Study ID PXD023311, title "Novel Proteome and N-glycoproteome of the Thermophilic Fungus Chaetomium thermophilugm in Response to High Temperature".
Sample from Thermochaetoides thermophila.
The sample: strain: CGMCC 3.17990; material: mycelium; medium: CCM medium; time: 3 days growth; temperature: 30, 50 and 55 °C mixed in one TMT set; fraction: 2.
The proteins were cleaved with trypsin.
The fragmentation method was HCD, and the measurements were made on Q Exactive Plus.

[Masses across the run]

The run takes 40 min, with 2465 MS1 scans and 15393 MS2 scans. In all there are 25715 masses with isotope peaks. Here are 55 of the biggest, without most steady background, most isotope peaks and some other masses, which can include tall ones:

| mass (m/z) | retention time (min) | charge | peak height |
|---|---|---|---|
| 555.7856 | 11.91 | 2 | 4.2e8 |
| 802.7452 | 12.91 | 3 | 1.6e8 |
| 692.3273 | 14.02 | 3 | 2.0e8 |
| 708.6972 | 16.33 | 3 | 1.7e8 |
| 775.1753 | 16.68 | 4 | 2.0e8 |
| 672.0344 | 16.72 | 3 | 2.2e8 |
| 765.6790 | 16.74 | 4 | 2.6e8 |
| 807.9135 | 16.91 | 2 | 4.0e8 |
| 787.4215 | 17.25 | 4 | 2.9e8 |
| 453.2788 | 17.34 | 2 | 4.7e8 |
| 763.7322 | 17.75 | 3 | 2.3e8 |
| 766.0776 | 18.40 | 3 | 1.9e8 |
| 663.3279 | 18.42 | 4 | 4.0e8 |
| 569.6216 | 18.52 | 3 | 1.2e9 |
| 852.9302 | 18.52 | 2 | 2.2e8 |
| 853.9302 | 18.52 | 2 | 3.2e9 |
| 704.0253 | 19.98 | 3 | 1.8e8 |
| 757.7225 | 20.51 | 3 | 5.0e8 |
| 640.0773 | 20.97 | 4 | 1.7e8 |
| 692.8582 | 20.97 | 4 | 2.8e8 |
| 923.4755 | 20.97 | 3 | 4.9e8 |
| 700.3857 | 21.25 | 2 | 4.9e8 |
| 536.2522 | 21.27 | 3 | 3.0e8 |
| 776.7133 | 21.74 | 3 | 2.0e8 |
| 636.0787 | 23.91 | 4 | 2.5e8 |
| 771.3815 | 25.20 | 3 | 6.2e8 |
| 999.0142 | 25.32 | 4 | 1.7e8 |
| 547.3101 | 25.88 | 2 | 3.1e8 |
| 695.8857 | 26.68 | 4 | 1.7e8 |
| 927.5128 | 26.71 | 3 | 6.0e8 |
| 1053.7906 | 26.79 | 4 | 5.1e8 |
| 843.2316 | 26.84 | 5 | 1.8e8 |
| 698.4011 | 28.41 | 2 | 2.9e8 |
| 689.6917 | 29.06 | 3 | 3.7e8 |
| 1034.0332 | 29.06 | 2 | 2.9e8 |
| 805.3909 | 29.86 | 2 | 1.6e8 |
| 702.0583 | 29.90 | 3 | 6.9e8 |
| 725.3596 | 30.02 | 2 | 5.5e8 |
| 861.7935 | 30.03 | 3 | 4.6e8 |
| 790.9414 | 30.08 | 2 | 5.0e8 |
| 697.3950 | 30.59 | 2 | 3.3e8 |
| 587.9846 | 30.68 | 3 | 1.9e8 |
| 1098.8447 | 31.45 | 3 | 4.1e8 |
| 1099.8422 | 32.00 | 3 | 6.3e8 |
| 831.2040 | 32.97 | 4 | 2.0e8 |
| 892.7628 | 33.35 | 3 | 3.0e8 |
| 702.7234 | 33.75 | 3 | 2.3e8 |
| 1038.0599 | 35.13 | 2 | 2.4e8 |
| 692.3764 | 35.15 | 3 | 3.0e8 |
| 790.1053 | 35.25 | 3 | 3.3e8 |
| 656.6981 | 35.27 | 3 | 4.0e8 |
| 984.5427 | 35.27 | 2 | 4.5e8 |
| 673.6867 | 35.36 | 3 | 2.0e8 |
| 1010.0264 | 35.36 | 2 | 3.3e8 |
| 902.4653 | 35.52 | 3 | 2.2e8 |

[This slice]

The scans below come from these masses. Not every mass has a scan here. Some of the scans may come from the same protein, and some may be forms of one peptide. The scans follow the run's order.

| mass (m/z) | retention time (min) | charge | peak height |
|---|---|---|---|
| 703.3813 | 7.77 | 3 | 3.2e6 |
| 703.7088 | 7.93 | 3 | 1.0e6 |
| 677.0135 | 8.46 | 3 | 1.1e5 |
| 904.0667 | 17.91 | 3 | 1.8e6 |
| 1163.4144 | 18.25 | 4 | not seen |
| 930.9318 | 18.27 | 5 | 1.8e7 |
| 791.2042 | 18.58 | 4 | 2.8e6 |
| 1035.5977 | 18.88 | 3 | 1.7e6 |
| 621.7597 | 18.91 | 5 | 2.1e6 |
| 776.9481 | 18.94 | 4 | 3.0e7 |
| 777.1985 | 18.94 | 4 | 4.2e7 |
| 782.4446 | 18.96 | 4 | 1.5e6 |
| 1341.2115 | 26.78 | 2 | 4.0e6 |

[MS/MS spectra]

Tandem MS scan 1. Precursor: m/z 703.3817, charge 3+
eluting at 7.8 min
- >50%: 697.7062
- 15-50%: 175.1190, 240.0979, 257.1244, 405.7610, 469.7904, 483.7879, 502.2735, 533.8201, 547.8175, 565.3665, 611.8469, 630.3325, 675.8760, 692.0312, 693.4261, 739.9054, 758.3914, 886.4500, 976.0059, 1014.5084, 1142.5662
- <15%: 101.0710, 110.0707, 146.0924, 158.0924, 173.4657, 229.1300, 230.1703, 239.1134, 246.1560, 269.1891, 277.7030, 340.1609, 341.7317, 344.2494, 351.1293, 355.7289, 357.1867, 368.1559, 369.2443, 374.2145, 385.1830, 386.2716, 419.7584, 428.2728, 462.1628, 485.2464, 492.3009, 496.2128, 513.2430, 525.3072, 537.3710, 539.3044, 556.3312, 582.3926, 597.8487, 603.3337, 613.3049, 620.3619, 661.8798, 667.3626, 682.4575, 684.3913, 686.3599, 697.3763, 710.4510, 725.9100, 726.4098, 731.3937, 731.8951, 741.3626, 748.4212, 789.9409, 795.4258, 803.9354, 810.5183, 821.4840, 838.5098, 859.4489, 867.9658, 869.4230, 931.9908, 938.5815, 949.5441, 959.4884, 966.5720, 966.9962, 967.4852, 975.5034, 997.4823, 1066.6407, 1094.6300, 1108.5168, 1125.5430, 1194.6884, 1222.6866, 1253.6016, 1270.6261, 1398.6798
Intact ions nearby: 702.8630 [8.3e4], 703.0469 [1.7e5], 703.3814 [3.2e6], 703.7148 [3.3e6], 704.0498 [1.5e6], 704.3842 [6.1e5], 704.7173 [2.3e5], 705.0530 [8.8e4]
First choice: [TMT6plex]-RPVQQQQQQQQQQAR (0.99)
Protein: BHLH domain-containing protein (CTHT_0009950, G0S0G6, Chaetomium thermophilum)
Peaks accounted for: 697.7062 p-NH3³⁺, 886.4500 y7, 758.3914 y6, 1014.5084 y8, 547.8175 b7²⁺, 611.8469 b8²⁺, 483.7879 b6²⁺, 175.1190 y1, 675.8760 b9²⁺, 1142.5662 y9, 693.4261 b4-NH3, 630.3325 y5, 565.3665 b3-NH3, 502.2735 y4, 739.9054 b10²⁺, 257.1244 int QQ, 419.7584 b5²⁺, 869.4230 y7-NH3, 997.4823 y8-NH3, 246.1560 y2, 374.2145 y3, 386.2716 b1, 966.5720 b6, 838.5098 b5, 101.0710 imm. Q, 1125.5430 y9-NH3, 821.4840 b5-NH3, 710.4510 b4, 741.3626 y6-NH3, 803.9354 b11²⁺, 1094.6300 b7, 355.7289 b4²⁺, 867.9658 b12²⁺, 667.3626 b9-NH3²⁺, 613.3049 y5-NH3, 385.1830 int QQQ, 795.4258 b11-NH3²⁺, 949.5441 b6-NH3, 1270.6261 y10, 1222.6866 b8, 931.9908 b13²⁺, 697.3763 p-H2O³⁺, 485.2464 y4-NH3, 582.3926 b3, 357.1867 y3-NH3, 158.0924 y1-NH3, 230.1703 whole tag, 603.3337 b8-NH3²⁺, 229.1300 y2-NH3, 731.8951 b10-NH3²⁺+i, 810.5183 a5, 1253.6016 y10-NH3, 731.3937 b10-NH3²⁺, 682.4575 a4, 539.3044 b7-NH3²⁺, 859.4489 b12-NH3²⁺, 1398.6798 y11, 513.2430 int QQQQ, 1194.6884 a8

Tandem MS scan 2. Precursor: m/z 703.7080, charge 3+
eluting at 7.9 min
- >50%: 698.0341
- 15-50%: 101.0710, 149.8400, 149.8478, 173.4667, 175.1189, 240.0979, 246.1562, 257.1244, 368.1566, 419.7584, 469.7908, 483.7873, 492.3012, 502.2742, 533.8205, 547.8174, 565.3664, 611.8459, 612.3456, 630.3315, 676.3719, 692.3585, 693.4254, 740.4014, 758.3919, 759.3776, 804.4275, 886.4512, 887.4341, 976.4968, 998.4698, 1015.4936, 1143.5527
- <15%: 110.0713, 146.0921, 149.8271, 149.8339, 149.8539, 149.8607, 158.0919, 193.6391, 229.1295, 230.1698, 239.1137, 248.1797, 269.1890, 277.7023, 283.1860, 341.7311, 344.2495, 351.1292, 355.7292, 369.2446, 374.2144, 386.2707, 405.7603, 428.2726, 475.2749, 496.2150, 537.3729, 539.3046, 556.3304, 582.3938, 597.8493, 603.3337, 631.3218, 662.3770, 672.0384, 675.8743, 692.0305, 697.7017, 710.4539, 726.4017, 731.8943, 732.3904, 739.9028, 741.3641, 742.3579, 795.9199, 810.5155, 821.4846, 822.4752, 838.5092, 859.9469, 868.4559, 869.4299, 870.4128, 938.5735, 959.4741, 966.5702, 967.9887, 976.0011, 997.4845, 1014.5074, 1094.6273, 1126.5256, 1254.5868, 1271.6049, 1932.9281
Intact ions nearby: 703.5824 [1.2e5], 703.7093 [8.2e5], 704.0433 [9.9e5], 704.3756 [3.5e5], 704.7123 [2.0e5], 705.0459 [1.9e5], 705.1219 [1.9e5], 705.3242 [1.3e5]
First choice: [TMT6plex]-RPVQQQQQQQQ[Deamidated]QQAR (0.40) or [TMT6plex]-RPVQQQQQQQ[Deamidated]QQQAR (0.35) or [TMT6plex]-RPVQQQQQQ[Deamidated]QQQQAR (0.20)
Protein: BHLH domain-containing protein (CTHT_0009950, G0S0G6, Chaetomium thermophilum)
Peaks accounted for, taking the likeliest candidate: 698.0341 p-NH3³⁺, 547.8174 b7²⁺, 887.4341 y7, 175.1189 y1, 1015.4936 y8, 483.7873 b6²⁺, 565.3664 b3-NH3, 759.3776 y6, 693.4254 b4-NH3, 1143.5527 y9, 612.3456 b8²⁺+i, 101.0710 imm. Q, 611.8459 b8²⁺, 502.2742 y4, 246.1562 y2, 998.4698 y8-NH3, 804.4275 b11²⁺, 257.1244 int QQ, 419.7584 b5²⁺, 1126.5256 y9-NH3, 374.2144 y3, 386.2707 b1, 868.4559 b12²⁺, 675.8743 b9²⁺, 697.7017 p-H2O³⁺, 631.3218 y5, 838.5092 b5, 870.4128 y7-NH3, 1271.6049 y10, 821.4846 b5-NH3, 355.7292 b4²⁺, 710.4539 b4, 1094.6273 b7, 795.9199 b11-NH3²⁺, 603.3337 b8-NH3²⁺, 966.5702 b6, 230.1698 whole tag, 229.1295 y2-NH3, 739.9028 b10²⁺, 193.6391 b1²⁺, 938.5735 a6, 810.5155 a5, 475.2749 b6-NH3²⁺, 158.0919 y1-NH3, 582.3938 b3, 539.3046 b7-NH3²⁺, 859.9469 b12-NH3²⁺, 283.1860 b3-NH3²⁺, 1254.5868 y10-NH3

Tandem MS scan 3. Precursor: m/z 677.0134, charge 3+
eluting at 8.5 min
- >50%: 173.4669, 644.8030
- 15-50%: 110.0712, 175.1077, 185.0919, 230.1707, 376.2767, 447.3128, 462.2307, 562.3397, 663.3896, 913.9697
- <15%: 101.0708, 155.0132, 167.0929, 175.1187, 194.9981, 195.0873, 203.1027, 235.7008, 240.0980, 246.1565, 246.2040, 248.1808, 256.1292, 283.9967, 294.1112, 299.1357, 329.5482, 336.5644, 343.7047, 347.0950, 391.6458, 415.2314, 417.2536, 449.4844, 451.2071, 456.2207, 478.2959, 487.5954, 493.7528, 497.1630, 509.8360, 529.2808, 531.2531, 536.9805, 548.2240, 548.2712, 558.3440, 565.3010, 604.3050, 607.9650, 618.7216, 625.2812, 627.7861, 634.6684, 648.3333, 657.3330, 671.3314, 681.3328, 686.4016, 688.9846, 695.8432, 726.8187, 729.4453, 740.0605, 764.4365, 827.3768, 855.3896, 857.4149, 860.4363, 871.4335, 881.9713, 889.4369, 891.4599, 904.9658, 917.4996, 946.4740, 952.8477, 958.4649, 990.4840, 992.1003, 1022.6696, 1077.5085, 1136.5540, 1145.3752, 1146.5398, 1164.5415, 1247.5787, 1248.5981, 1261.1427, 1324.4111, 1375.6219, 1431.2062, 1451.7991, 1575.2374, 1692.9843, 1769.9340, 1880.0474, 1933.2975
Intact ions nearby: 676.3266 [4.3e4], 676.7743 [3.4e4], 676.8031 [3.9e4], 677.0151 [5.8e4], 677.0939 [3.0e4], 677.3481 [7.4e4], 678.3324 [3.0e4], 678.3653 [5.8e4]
First choice: TTASSRPSTTSSTTTDAK[TMT6plex] (0.99)
Protein: Uncharacterized protein (CTHT_0043130, G0SAQ6, Chaetomium thermophilum)
Peaks accounted for: 447.3128 y2, 562.3397 y3, 663.3896 y4, 376.2767 y1, 230.1707 whole tag, 175.1077 a2, 185.0919 b2-H2O, 913.9697 y16²⁺, 203.1027 b2, 990.4840 b10, 764.4365 y5, 1164.5415 b12, 256.1292 b3-H2O, 604.3050 b6, 1136.5540 a12, 1077.5085 b11, 1247.5787 b13-H2O, 671.3314 p-NH3³⁺, 1146.5398 b12-H2O, 889.4369 b9, 871.4335 b9-H2O, 827.3768 b17²⁺, 904.9658 y16-H2O²⁺

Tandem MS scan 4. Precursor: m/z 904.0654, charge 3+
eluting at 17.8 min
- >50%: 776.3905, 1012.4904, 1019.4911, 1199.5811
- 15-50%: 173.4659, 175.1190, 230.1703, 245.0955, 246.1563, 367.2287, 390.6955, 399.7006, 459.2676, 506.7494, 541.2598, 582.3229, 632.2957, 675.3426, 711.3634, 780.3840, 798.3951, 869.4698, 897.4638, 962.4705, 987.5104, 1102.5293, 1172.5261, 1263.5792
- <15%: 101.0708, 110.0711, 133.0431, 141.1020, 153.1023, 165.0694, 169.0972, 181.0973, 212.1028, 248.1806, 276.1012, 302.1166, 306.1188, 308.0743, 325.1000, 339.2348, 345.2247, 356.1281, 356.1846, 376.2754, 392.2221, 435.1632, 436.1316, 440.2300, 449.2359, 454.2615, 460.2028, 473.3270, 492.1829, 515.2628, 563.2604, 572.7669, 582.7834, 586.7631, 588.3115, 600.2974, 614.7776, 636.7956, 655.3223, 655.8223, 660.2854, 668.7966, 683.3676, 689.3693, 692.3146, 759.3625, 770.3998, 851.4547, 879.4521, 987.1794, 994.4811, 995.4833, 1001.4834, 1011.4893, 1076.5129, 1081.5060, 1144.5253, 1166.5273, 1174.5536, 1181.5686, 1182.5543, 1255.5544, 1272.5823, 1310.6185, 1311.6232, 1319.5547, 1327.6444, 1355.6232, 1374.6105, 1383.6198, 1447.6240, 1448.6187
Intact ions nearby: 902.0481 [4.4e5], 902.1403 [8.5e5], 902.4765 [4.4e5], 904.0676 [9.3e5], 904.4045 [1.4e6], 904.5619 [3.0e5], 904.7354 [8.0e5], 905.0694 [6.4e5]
First choice: [TMT6plex]-HSQESVDC[Carbamidomethyl]M[Oxidation]QPM[Oxidation]GWTSENVAR (0.99)
Protein: 3-ketoacyl-CoA thiolase-like protein (CTHT_0064710, G0SG18, Chaetomium thermophilum)
Peaks accounted for: 1199.5811 y11-CH4SO, 1012.4904 b7, 1019.4911 y9, 776.3905 y7, 798.3951 b5, 897.4638 b6, 711.3634 b4, 1263.5792 y11, 675.3426 y6, 506.7494 b7²⁺, 230.1703 whole tag, 390.6955 b5-H2O²⁺, 962.4705 y8, 1172.5261 b8, 175.1190 y1, 1102.5293 y10-CH4SO, 367.2287 b1, 399.7006 b5²⁺, 459.2676 y4, 246.1563 y2, 632.2957 y11²⁺, 245.0955 int PM[Oxidation], 582.3229 b3, 869.4698 a6, 780.3840 b5-H2O, 586.7631 b8²⁺, 454.2615 b2, 356.1846 b4²⁺, 588.3115 y5, 133.0431 imm. C(cam), 879.4521 b6-H2O, 1166.5273 y10, 1255.5544 b9-CH4SO, 1383.6198 b10-CH4SO, 440.2300 b6-H2O²⁺, 600.2974 y11-CH4SO²⁺, 683.3676 a4, 1144.5253 a8, 302.1166 int PM[Oxidation]G, 276.1012 int M[Oxidation]Q, 308.0743 int C[Carbamidomethyl]M[Oxidation], 110.0711 imm. H, 1319.5547 b9, 345.2247 y3, 436.1316 int C[Carbamidomethyl]M[Oxidation]Q, 770.3998 a5, 101.0708 imm. Q, 660.2854 b9²⁺, 449.2359 b6²⁺, 1448.6187 b10+i, 339.2348 a1, 1001.4834 y9-H2O, 1447.6240 b10, 995.4833 b7-H2O+i, 1327.6444 y12-CH4SO, 994.4811 b7-H2O, 759.3625 y7-NH3, 1374.6105 y12-NH3

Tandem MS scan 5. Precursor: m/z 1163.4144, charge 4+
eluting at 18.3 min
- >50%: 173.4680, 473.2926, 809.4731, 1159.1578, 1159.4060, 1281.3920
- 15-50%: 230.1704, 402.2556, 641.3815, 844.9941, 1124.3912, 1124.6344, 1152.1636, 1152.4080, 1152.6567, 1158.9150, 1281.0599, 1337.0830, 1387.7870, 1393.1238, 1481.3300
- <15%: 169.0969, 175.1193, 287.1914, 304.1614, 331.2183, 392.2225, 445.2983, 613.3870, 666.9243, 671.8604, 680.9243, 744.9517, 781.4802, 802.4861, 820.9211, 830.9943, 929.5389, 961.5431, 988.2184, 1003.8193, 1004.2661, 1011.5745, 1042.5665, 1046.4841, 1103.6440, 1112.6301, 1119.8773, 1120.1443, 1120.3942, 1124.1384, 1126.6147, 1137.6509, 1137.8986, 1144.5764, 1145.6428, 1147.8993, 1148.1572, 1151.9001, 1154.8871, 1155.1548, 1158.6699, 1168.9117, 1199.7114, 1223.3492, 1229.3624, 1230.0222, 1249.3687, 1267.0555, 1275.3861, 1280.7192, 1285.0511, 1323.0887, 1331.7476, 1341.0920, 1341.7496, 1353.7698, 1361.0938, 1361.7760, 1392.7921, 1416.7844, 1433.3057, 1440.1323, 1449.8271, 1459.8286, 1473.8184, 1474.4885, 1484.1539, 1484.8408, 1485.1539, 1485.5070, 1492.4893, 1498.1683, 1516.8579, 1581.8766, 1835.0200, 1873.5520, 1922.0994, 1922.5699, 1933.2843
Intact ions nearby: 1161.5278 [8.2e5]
First choice: [TMT6plex]-TAAPAPAPPK[TMT6plex]QEAPASPK[TMT6plex]PASK[TMT6plex]PAETPAVTLGNREER as its M+1 isotope (0.90)
Protein: dihydrolipoyllysine-residue succinyltransferase (CTHT_0048180, G0SAX9, Chaetomium thermophilum)
Peaks accounted for: 1159.4060 p-NH3⁴⁺+2i, 1159.1578 p-NH3⁴⁺+i, 473.2926 b3, 1281.3920 y30³⁺+i, 809.4731 b7, 1158.9150 p-NH3⁴⁺, 230.1704 whole tag, 402.2556 b2, 641.3815 b5, 1281.0599 y30³⁺, 1337.0830 y32³⁺, 1481.3300 y24²⁺, 1393.1238 y34³⁺, 844.9941 b13²⁺, 1158.6699 p-H2O⁴⁺, 445.2983 a3, 175.1193 y1, 331.2183 b1, 304.1614 y2, 781.4802 a7, 1126.6147 y19²⁺, 680.9243 b10²⁺, 1516.8579 y25²⁺, 1353.7698 y21²⁺, 1011.5745 y25³⁺, 1199.7114 b18²⁺, 613.3870 a5, 1042.5665 y17²⁺, 1004.2661 b22³⁺, 671.8604 y12²⁺, 744.9517 b11²⁺, 1416.7844 y35³⁺

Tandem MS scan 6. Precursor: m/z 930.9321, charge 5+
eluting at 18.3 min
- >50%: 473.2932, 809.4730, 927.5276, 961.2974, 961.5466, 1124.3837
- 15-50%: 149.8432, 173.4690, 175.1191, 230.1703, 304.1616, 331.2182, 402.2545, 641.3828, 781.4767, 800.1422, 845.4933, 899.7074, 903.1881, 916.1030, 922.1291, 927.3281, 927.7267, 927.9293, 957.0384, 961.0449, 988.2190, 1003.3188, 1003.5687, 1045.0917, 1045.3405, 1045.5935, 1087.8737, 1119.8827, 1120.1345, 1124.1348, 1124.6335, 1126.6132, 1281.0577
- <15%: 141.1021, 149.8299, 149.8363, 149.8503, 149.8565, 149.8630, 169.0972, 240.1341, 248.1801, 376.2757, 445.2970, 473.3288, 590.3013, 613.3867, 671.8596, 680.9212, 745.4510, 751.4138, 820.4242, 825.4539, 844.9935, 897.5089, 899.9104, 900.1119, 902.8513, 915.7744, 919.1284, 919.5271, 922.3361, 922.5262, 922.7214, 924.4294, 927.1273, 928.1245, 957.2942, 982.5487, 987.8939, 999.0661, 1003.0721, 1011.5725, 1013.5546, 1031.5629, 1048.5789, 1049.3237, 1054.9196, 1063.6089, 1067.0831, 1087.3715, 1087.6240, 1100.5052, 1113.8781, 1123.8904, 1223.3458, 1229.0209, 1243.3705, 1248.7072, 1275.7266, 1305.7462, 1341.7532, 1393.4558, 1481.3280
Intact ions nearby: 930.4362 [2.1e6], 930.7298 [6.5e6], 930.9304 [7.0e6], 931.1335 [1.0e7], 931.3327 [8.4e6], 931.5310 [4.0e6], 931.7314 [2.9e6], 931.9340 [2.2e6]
First choice: [TMT6plex]-TAAPAPAPPK[TMT6plex]QEAPASPK[TMT6plex]PASK[TMT6plex]PAETPAVTLGNREER as its M+1 isotope (0.85) or anything else (0.15)
Protein: dihydrolipoyllysine-residue succinyltransferase (CTHT_0048180, G0SAX9, Chaetomium thermophilum)
Peaks accounted for: 809.4730 b7, 473.2932 b3, 927.5276 p-NH3⁵⁺+i, 927.7267 p-NH3⁵⁺+2i, 641.3828 b5, 230.1703 whole tag, 927.9293 p-NH3⁵⁺+3i, 1003.5687 b9, 927.3281 p-NH3⁵⁺, 402.2545 b2, 903.1881 y21³⁺+i, 1126.6132 y19²⁺, 800.1422 b18³⁺, 304.1616 y2, 1281.0577 y30³⁺, 175.1191 y1, 781.4767 a7, 845.4933 b13²⁺+i, 331.2182 b1, 1248.7072 y29³⁺, 820.4242 y15²⁺, 844.9935 b13²⁺, 902.8513 y21³⁺, 671.8596 y12²⁺, 927.1273 p-H2O⁵⁺, 987.8939 y24³⁺, 445.2970 a3, 1481.3280 y24²⁺, 240.1341 int AAP, 613.3867 a5, 1011.5725 y25³⁺, 680.9212 b10²⁺, 751.4138 y19³⁺

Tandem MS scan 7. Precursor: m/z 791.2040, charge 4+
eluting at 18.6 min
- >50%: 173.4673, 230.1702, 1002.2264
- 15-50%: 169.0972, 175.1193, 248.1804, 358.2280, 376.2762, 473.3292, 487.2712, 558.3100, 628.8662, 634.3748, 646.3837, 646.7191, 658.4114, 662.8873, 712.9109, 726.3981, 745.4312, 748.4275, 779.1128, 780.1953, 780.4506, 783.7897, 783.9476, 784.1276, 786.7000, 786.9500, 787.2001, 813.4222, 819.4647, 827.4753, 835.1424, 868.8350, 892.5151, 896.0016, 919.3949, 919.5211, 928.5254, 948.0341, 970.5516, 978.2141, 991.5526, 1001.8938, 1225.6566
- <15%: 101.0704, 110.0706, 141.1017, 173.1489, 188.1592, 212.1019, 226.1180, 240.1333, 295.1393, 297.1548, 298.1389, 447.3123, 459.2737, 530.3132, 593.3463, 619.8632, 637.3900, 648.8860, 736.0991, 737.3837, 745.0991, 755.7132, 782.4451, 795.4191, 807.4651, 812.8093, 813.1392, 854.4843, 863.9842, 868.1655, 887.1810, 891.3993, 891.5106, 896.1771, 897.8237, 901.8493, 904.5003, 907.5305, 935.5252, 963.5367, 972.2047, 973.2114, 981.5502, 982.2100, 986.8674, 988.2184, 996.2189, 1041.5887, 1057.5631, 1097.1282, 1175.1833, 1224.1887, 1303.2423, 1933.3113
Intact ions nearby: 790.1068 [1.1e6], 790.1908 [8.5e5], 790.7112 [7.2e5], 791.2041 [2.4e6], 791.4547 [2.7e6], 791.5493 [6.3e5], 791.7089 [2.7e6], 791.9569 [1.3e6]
First choice: unknown

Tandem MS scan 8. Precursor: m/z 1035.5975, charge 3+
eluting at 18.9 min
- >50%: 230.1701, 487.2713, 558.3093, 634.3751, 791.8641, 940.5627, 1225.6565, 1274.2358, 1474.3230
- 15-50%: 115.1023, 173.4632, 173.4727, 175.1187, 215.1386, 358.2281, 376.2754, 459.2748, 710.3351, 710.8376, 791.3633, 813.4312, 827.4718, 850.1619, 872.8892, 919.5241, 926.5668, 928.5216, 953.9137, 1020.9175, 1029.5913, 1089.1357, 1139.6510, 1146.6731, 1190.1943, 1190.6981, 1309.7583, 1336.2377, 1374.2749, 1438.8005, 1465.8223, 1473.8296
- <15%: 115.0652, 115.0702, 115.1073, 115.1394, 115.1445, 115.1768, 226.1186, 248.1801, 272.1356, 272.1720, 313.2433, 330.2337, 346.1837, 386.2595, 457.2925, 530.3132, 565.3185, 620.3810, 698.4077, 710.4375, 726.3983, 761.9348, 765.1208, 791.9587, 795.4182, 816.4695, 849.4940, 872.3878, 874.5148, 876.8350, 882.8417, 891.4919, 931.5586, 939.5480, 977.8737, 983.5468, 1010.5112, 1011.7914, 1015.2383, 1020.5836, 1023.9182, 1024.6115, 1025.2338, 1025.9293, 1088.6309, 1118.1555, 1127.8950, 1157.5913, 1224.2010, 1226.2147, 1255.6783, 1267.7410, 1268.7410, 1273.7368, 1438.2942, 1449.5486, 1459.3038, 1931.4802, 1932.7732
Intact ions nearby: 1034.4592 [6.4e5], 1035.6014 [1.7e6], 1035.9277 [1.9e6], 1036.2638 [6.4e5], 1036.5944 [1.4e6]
First choice: [TMT6plex]-QEAPASPK[TMT6plex]PASK[TMT6plex]PAETPAVTLGNR (0.99)
Protein: dihydrolipoyllysine-residue succinyltransferase (CTHT_0048180, G0SAX9, Chaetomium thermophilum)
Peaks accounted for: 1225.6565 y12, 230.1701 whole tag, 1274.2358 y21²⁺, 558.3093 b3, 487.2713 b2, 940.5627 b12²⁺, 634.3751 b8²⁺, 1146.6731 y18²⁺, 1029.5913 p-H2O³⁺, 919.5241 y16²⁺, 813.4312 b6, 928.5216 y9, 358.2281 b1, 1309.7583 y22²⁺, 1190.6981 y19²⁺+i, 827.4718 y8, 1089.1357 b15²⁺, 1374.2749 y23²⁺, 175.1187 y1, 1465.8223 b23²⁺, 1139.6510 b16²⁺, 1190.1943 y19²⁺, 215.1386 int TL, 330.2337 a1, 530.3132 a3, 710.4375 int PASPK[TMT6plex], 726.3983 b5, 1024.6115 b14²⁺, 795.4182 b6-H2O, 931.5586 b12-H2O²⁺, 761.9348 b11²⁺, 791.9587 y13²⁺, 1268.7410 b8+i, 346.1837 y3, 272.1356 y2-NH3, 1267.7410 b8, 698.4077 a5

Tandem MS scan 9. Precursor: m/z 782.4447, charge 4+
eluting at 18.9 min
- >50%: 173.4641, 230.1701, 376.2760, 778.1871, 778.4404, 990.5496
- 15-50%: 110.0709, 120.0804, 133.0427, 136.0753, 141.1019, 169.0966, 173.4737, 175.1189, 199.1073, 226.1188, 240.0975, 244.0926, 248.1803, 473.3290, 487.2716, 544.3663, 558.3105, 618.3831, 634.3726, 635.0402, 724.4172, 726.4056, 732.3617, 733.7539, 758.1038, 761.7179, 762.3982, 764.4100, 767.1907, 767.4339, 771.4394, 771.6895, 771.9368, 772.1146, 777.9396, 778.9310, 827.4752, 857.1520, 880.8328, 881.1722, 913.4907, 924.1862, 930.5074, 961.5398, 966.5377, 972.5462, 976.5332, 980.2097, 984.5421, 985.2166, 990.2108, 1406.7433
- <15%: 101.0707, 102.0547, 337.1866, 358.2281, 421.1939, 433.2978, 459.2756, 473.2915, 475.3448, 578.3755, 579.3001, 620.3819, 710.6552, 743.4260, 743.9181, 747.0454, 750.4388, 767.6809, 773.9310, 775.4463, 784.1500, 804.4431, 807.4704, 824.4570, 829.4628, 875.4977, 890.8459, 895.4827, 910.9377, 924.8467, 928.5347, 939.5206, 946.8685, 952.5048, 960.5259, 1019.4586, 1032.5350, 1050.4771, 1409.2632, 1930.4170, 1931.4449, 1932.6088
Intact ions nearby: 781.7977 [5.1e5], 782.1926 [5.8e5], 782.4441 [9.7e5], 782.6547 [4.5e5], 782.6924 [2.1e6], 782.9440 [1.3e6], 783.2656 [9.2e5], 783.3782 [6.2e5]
First choice: [TMT6plex]-QEAPASPK[TMT6plex]PASK[TMT6plex]PAETPAVTLGNR with a sodium ion in place of a proton (+21.982 Da) (unlocalised) (0.40) or anything else (0.60)
Protein: dihydrolipoyllysine-residue succinyltransferase (CTHT_0048180, G0SAX9, Chaetomium thermophilum), if the peptide is right
Peaks accounted for: 230.1701 whole tag, 778.1871 p-NH3⁴⁺, 778.4404 p-NH3⁴⁺+i, 175.1189 y1, 881.1722 y22³⁺+i, 767.4339 b16³⁺, 777.9396 p-H2O⁴⁺, 772.1146 y18³⁺, 930.5074 y16²⁺, 558.3105 b3, 857.1520 y21³⁺, 733.7539 b15³⁺, 880.8328 y22³⁺, 634.3726 b8²⁺, 827.4752 y8, 487.2716 b2, 726.4056 b5, 101.0707 imm. Q, 358.2281 b1, 102.0547 imm. E, 946.8685 b22³⁺, 459.2756 y4, 928.5347 y9

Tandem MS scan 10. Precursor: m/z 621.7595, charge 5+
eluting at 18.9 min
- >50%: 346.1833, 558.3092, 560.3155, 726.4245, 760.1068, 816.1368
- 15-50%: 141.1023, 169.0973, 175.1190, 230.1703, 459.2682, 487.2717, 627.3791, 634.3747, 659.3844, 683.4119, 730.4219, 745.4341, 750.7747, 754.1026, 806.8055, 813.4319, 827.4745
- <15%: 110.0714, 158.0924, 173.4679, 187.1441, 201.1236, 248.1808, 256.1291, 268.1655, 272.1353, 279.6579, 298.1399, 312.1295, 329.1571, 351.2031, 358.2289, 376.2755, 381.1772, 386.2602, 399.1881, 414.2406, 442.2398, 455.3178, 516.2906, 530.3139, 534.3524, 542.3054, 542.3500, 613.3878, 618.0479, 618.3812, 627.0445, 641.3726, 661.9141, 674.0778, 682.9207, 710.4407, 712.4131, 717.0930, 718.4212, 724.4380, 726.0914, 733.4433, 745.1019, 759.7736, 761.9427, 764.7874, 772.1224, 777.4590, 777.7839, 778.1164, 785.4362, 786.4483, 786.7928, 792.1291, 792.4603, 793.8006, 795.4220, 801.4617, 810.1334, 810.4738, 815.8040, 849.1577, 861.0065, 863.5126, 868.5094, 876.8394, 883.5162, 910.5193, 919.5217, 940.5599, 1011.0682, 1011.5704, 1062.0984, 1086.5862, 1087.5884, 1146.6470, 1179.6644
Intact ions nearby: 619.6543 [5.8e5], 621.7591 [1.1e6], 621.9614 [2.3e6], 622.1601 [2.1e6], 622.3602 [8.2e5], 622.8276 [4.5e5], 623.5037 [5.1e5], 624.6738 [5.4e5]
Same neutral mass as scan 8, at another charge and at about the same time. Shared peaks include scan 8's b6, b8²⁺, b11²⁺, b12²⁺, y1, y3, y8 and y16²⁺.
First choice: [TMT6plex]-QEAPASPK[TMT6plex]PASK[TMT6plex]PAETPAVTLGNR (0.99)
Protein: dihydrolipoyllysine-residue succinyltransferase (CTHT_0048180, G0SAX9, Chaetomium thermophilum)
Peaks accounted for: 560.3155 y5, 760.1068 b16³⁺, 816.1368 b18³⁺, 346.1833 y3, 726.4245 b15³⁺, 558.3092 b3, 459.2682 y4, 659.3844 y6, 627.3791 b12³⁺, 487.2717 b2, 634.3747 b8²⁺, 230.1703 whole tag, 827.4745 y8, 730.4219 y7, 169.0973 int AP, 141.1023 int AP-CO, 175.1190 y1, 683.4119 b14³⁺, 813.4319 b6, 613.3878 int ASPK[TMT6plex], 358.2289 b1, 792.4603 b17³⁺, 910.5193 y9-H2O, 764.7874 y18³⁺, 414.2406 y8²⁺, 329.1571 y3-NH3, 919.5217 y16²⁺, 455.3178 int PK[TMT6plex], 849.1577 b19³⁺, 718.4212 b10²⁺, 542.3500 int SPK[TMT6plex], 710.4407 int PASPK[TMT6plex], 256.1291 int PAS, 793.8006 y19³⁺, 298.1399 int EAP, 761.9427 b11²⁺, 530.3139 a3, 272.1353 y2-NH3, 712.4131 y7-H2O, 268.1655 int PAV, 158.0924 y1-NH3, 641.3726 y6-H2O, 442.2398 y4-NH3, 1179.6644 b17-NH3²⁺, 399.1881 int PAET, 542.3054 y5-H2O, 201.1236 int VT, 795.4220 b6-H2O, 785.4362 a6, 940.5599 b12²⁺

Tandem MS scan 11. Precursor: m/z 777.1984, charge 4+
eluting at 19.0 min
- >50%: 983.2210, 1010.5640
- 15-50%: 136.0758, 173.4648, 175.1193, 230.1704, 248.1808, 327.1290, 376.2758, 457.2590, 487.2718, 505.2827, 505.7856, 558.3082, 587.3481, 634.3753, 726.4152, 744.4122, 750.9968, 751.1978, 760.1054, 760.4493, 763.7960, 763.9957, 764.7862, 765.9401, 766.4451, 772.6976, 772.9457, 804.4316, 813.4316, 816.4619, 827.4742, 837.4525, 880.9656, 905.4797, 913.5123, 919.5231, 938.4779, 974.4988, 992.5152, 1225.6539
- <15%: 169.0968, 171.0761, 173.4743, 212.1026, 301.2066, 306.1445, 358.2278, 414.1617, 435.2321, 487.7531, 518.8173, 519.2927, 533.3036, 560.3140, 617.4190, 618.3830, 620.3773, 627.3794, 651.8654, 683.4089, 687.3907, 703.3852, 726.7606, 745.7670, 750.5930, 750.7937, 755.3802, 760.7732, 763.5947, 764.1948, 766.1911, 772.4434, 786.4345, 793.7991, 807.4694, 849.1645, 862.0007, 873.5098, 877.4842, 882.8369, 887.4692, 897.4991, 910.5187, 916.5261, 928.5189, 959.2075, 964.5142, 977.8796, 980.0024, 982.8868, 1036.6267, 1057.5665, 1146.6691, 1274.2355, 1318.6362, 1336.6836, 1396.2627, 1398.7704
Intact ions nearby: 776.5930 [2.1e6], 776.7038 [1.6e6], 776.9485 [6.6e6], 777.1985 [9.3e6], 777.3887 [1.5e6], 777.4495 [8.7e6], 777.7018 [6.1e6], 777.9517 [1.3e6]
First choice: [TMT6plex]-QEAPASPK[TMT6plex]PASK[TMT6plex]PAETPAVTLGNR as its M+1 isotope (0.99)
Protein: dihydrolipoyllysine-residue succinyltransferase (CTHT_0048180, G0SAX9, Chaetomium thermophilum)
Peaks accounted for: 919.5231 y16²⁺, 634.3753 b8²⁺, 230.1704 whole tag, 772.6976 p-NH3⁴⁺, 827.4742 y8, 558.3082 b3, 764.7862 y18³⁺, 1225.6539 y12, 760.1054 b16³⁺, 487.2718 b2, 813.4316 b6, 772.9457 p-NH3⁴⁺+i, 726.4152 b15³⁺, 175.1193 y1, 627.3794 b12³⁺, 916.5261 y23³⁺, 358.2278 b1, 928.5189 y9, 849.1645 b19³⁺, 772.4434 p-H2O⁴⁺, 1146.6691 y18²⁺, 1274.2355 y21²⁺, 683.4089 b14³⁺, 1057.5665 y10, 882.8369 b20³⁺, 910.5187 y9-H2O, 873.5098 y22³⁺, 793.7991 y19³⁺, 560.3140 y5

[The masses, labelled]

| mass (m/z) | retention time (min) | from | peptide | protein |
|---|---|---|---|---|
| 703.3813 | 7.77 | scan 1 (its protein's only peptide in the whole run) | [TMT6plex]-RPVQQQQQQQQQQAR | BHLH domain-containing protein (G0S0G6) (rests on one peptide) |
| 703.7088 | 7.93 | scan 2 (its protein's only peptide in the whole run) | [TMT6plex]-RPVQQQQQQQQ[Deamidated]QQAR (site uncertain) | BHLH domain-containing protein (G0S0G6) (rests on one peptide) |
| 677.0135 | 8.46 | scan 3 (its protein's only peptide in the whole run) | TTASSRPSTTSSTTTDAK[TMT6plex] | Uncharacterized protein (G0SAQ6) (rests on one peptide) |
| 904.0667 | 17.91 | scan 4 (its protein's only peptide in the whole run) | [TMT6plex]-HSQESVDC[Carbamidomethyl]M[Oxidation]QPM[Oxidation]GWTSENVAR | 3-ketoacyl-CoA thiolase-like protein (G0SG18) (rests on one peptide) |
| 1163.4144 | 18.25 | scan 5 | [TMT6plex]-TAAPAPAPPK[TMT6plex]QEAPASPK[TMT6plex]PASK[TMT6plex]PAETPAVTLGNREER as its M+1 isotope | dihydrolipoyllysine-residue succinyltransferase (G0SAX9) |
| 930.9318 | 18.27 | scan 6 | [TMT6plex]-TAAPAPAPPK[TMT6plex]QEAPASPK[TMT6plex]PASK[TMT6plex]PAETPAVTLGNREER as its M+1 isotope | dihydrolipoyllysine-residue succinyltransferase (G0SAX9) |
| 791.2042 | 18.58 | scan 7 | unassigned | - |
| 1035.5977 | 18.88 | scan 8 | [TMT6plex]-QEAPASPK[TMT6plex]PASK[TMT6plex]PAETPAVTLGNR | dihydrolipoyllysine-residue succinyltransferase (G0SAX9) |
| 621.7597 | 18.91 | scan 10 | [TMT6plex]-QEAPASPK[TMT6plex]PASK[TMT6plex]PAETPAVTLGNR | dihydrolipoyllysine-residue succinyltransferase (G0SAX9) |
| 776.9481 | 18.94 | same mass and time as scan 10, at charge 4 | [TMT6plex]-QEAPASPK[TMT6plex]PASK[TMT6plex]PAETPAVTLGNR | dihydrolipoyllysine-residue succinyltransferase (G0SAX9) |
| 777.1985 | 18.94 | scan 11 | [TMT6plex]-QEAPASPK[TMT6plex]PASK[TMT6plex]PAETPAVTLGNR as its M+1 isotope | dihydrolipoyllysine-residue succinyltransferase (G0SAX9) |
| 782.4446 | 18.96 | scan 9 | [TMT6plex]-QEAPASPK[TMT6plex]PASK[TMT6plex]PAETPAVTLGNR, carrying a sodium ion in place of a proton (+21.982 Da) at an undetermined site (only a guess) | dihydrolipoyllysine-residue succinyltransferase (G0SAX9), if the peptide is right |
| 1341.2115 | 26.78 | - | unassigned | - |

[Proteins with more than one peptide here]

- Scans 5, 6, 8, 10 and 11: 2 peptides of dihydrolipoyllysine-residue succinyltransferase (CTHT_0048180, G0SAX9, Chaetomium thermophilum). These scans cover residues 154-190 of its 420 residues. Scan 9 may belong here too.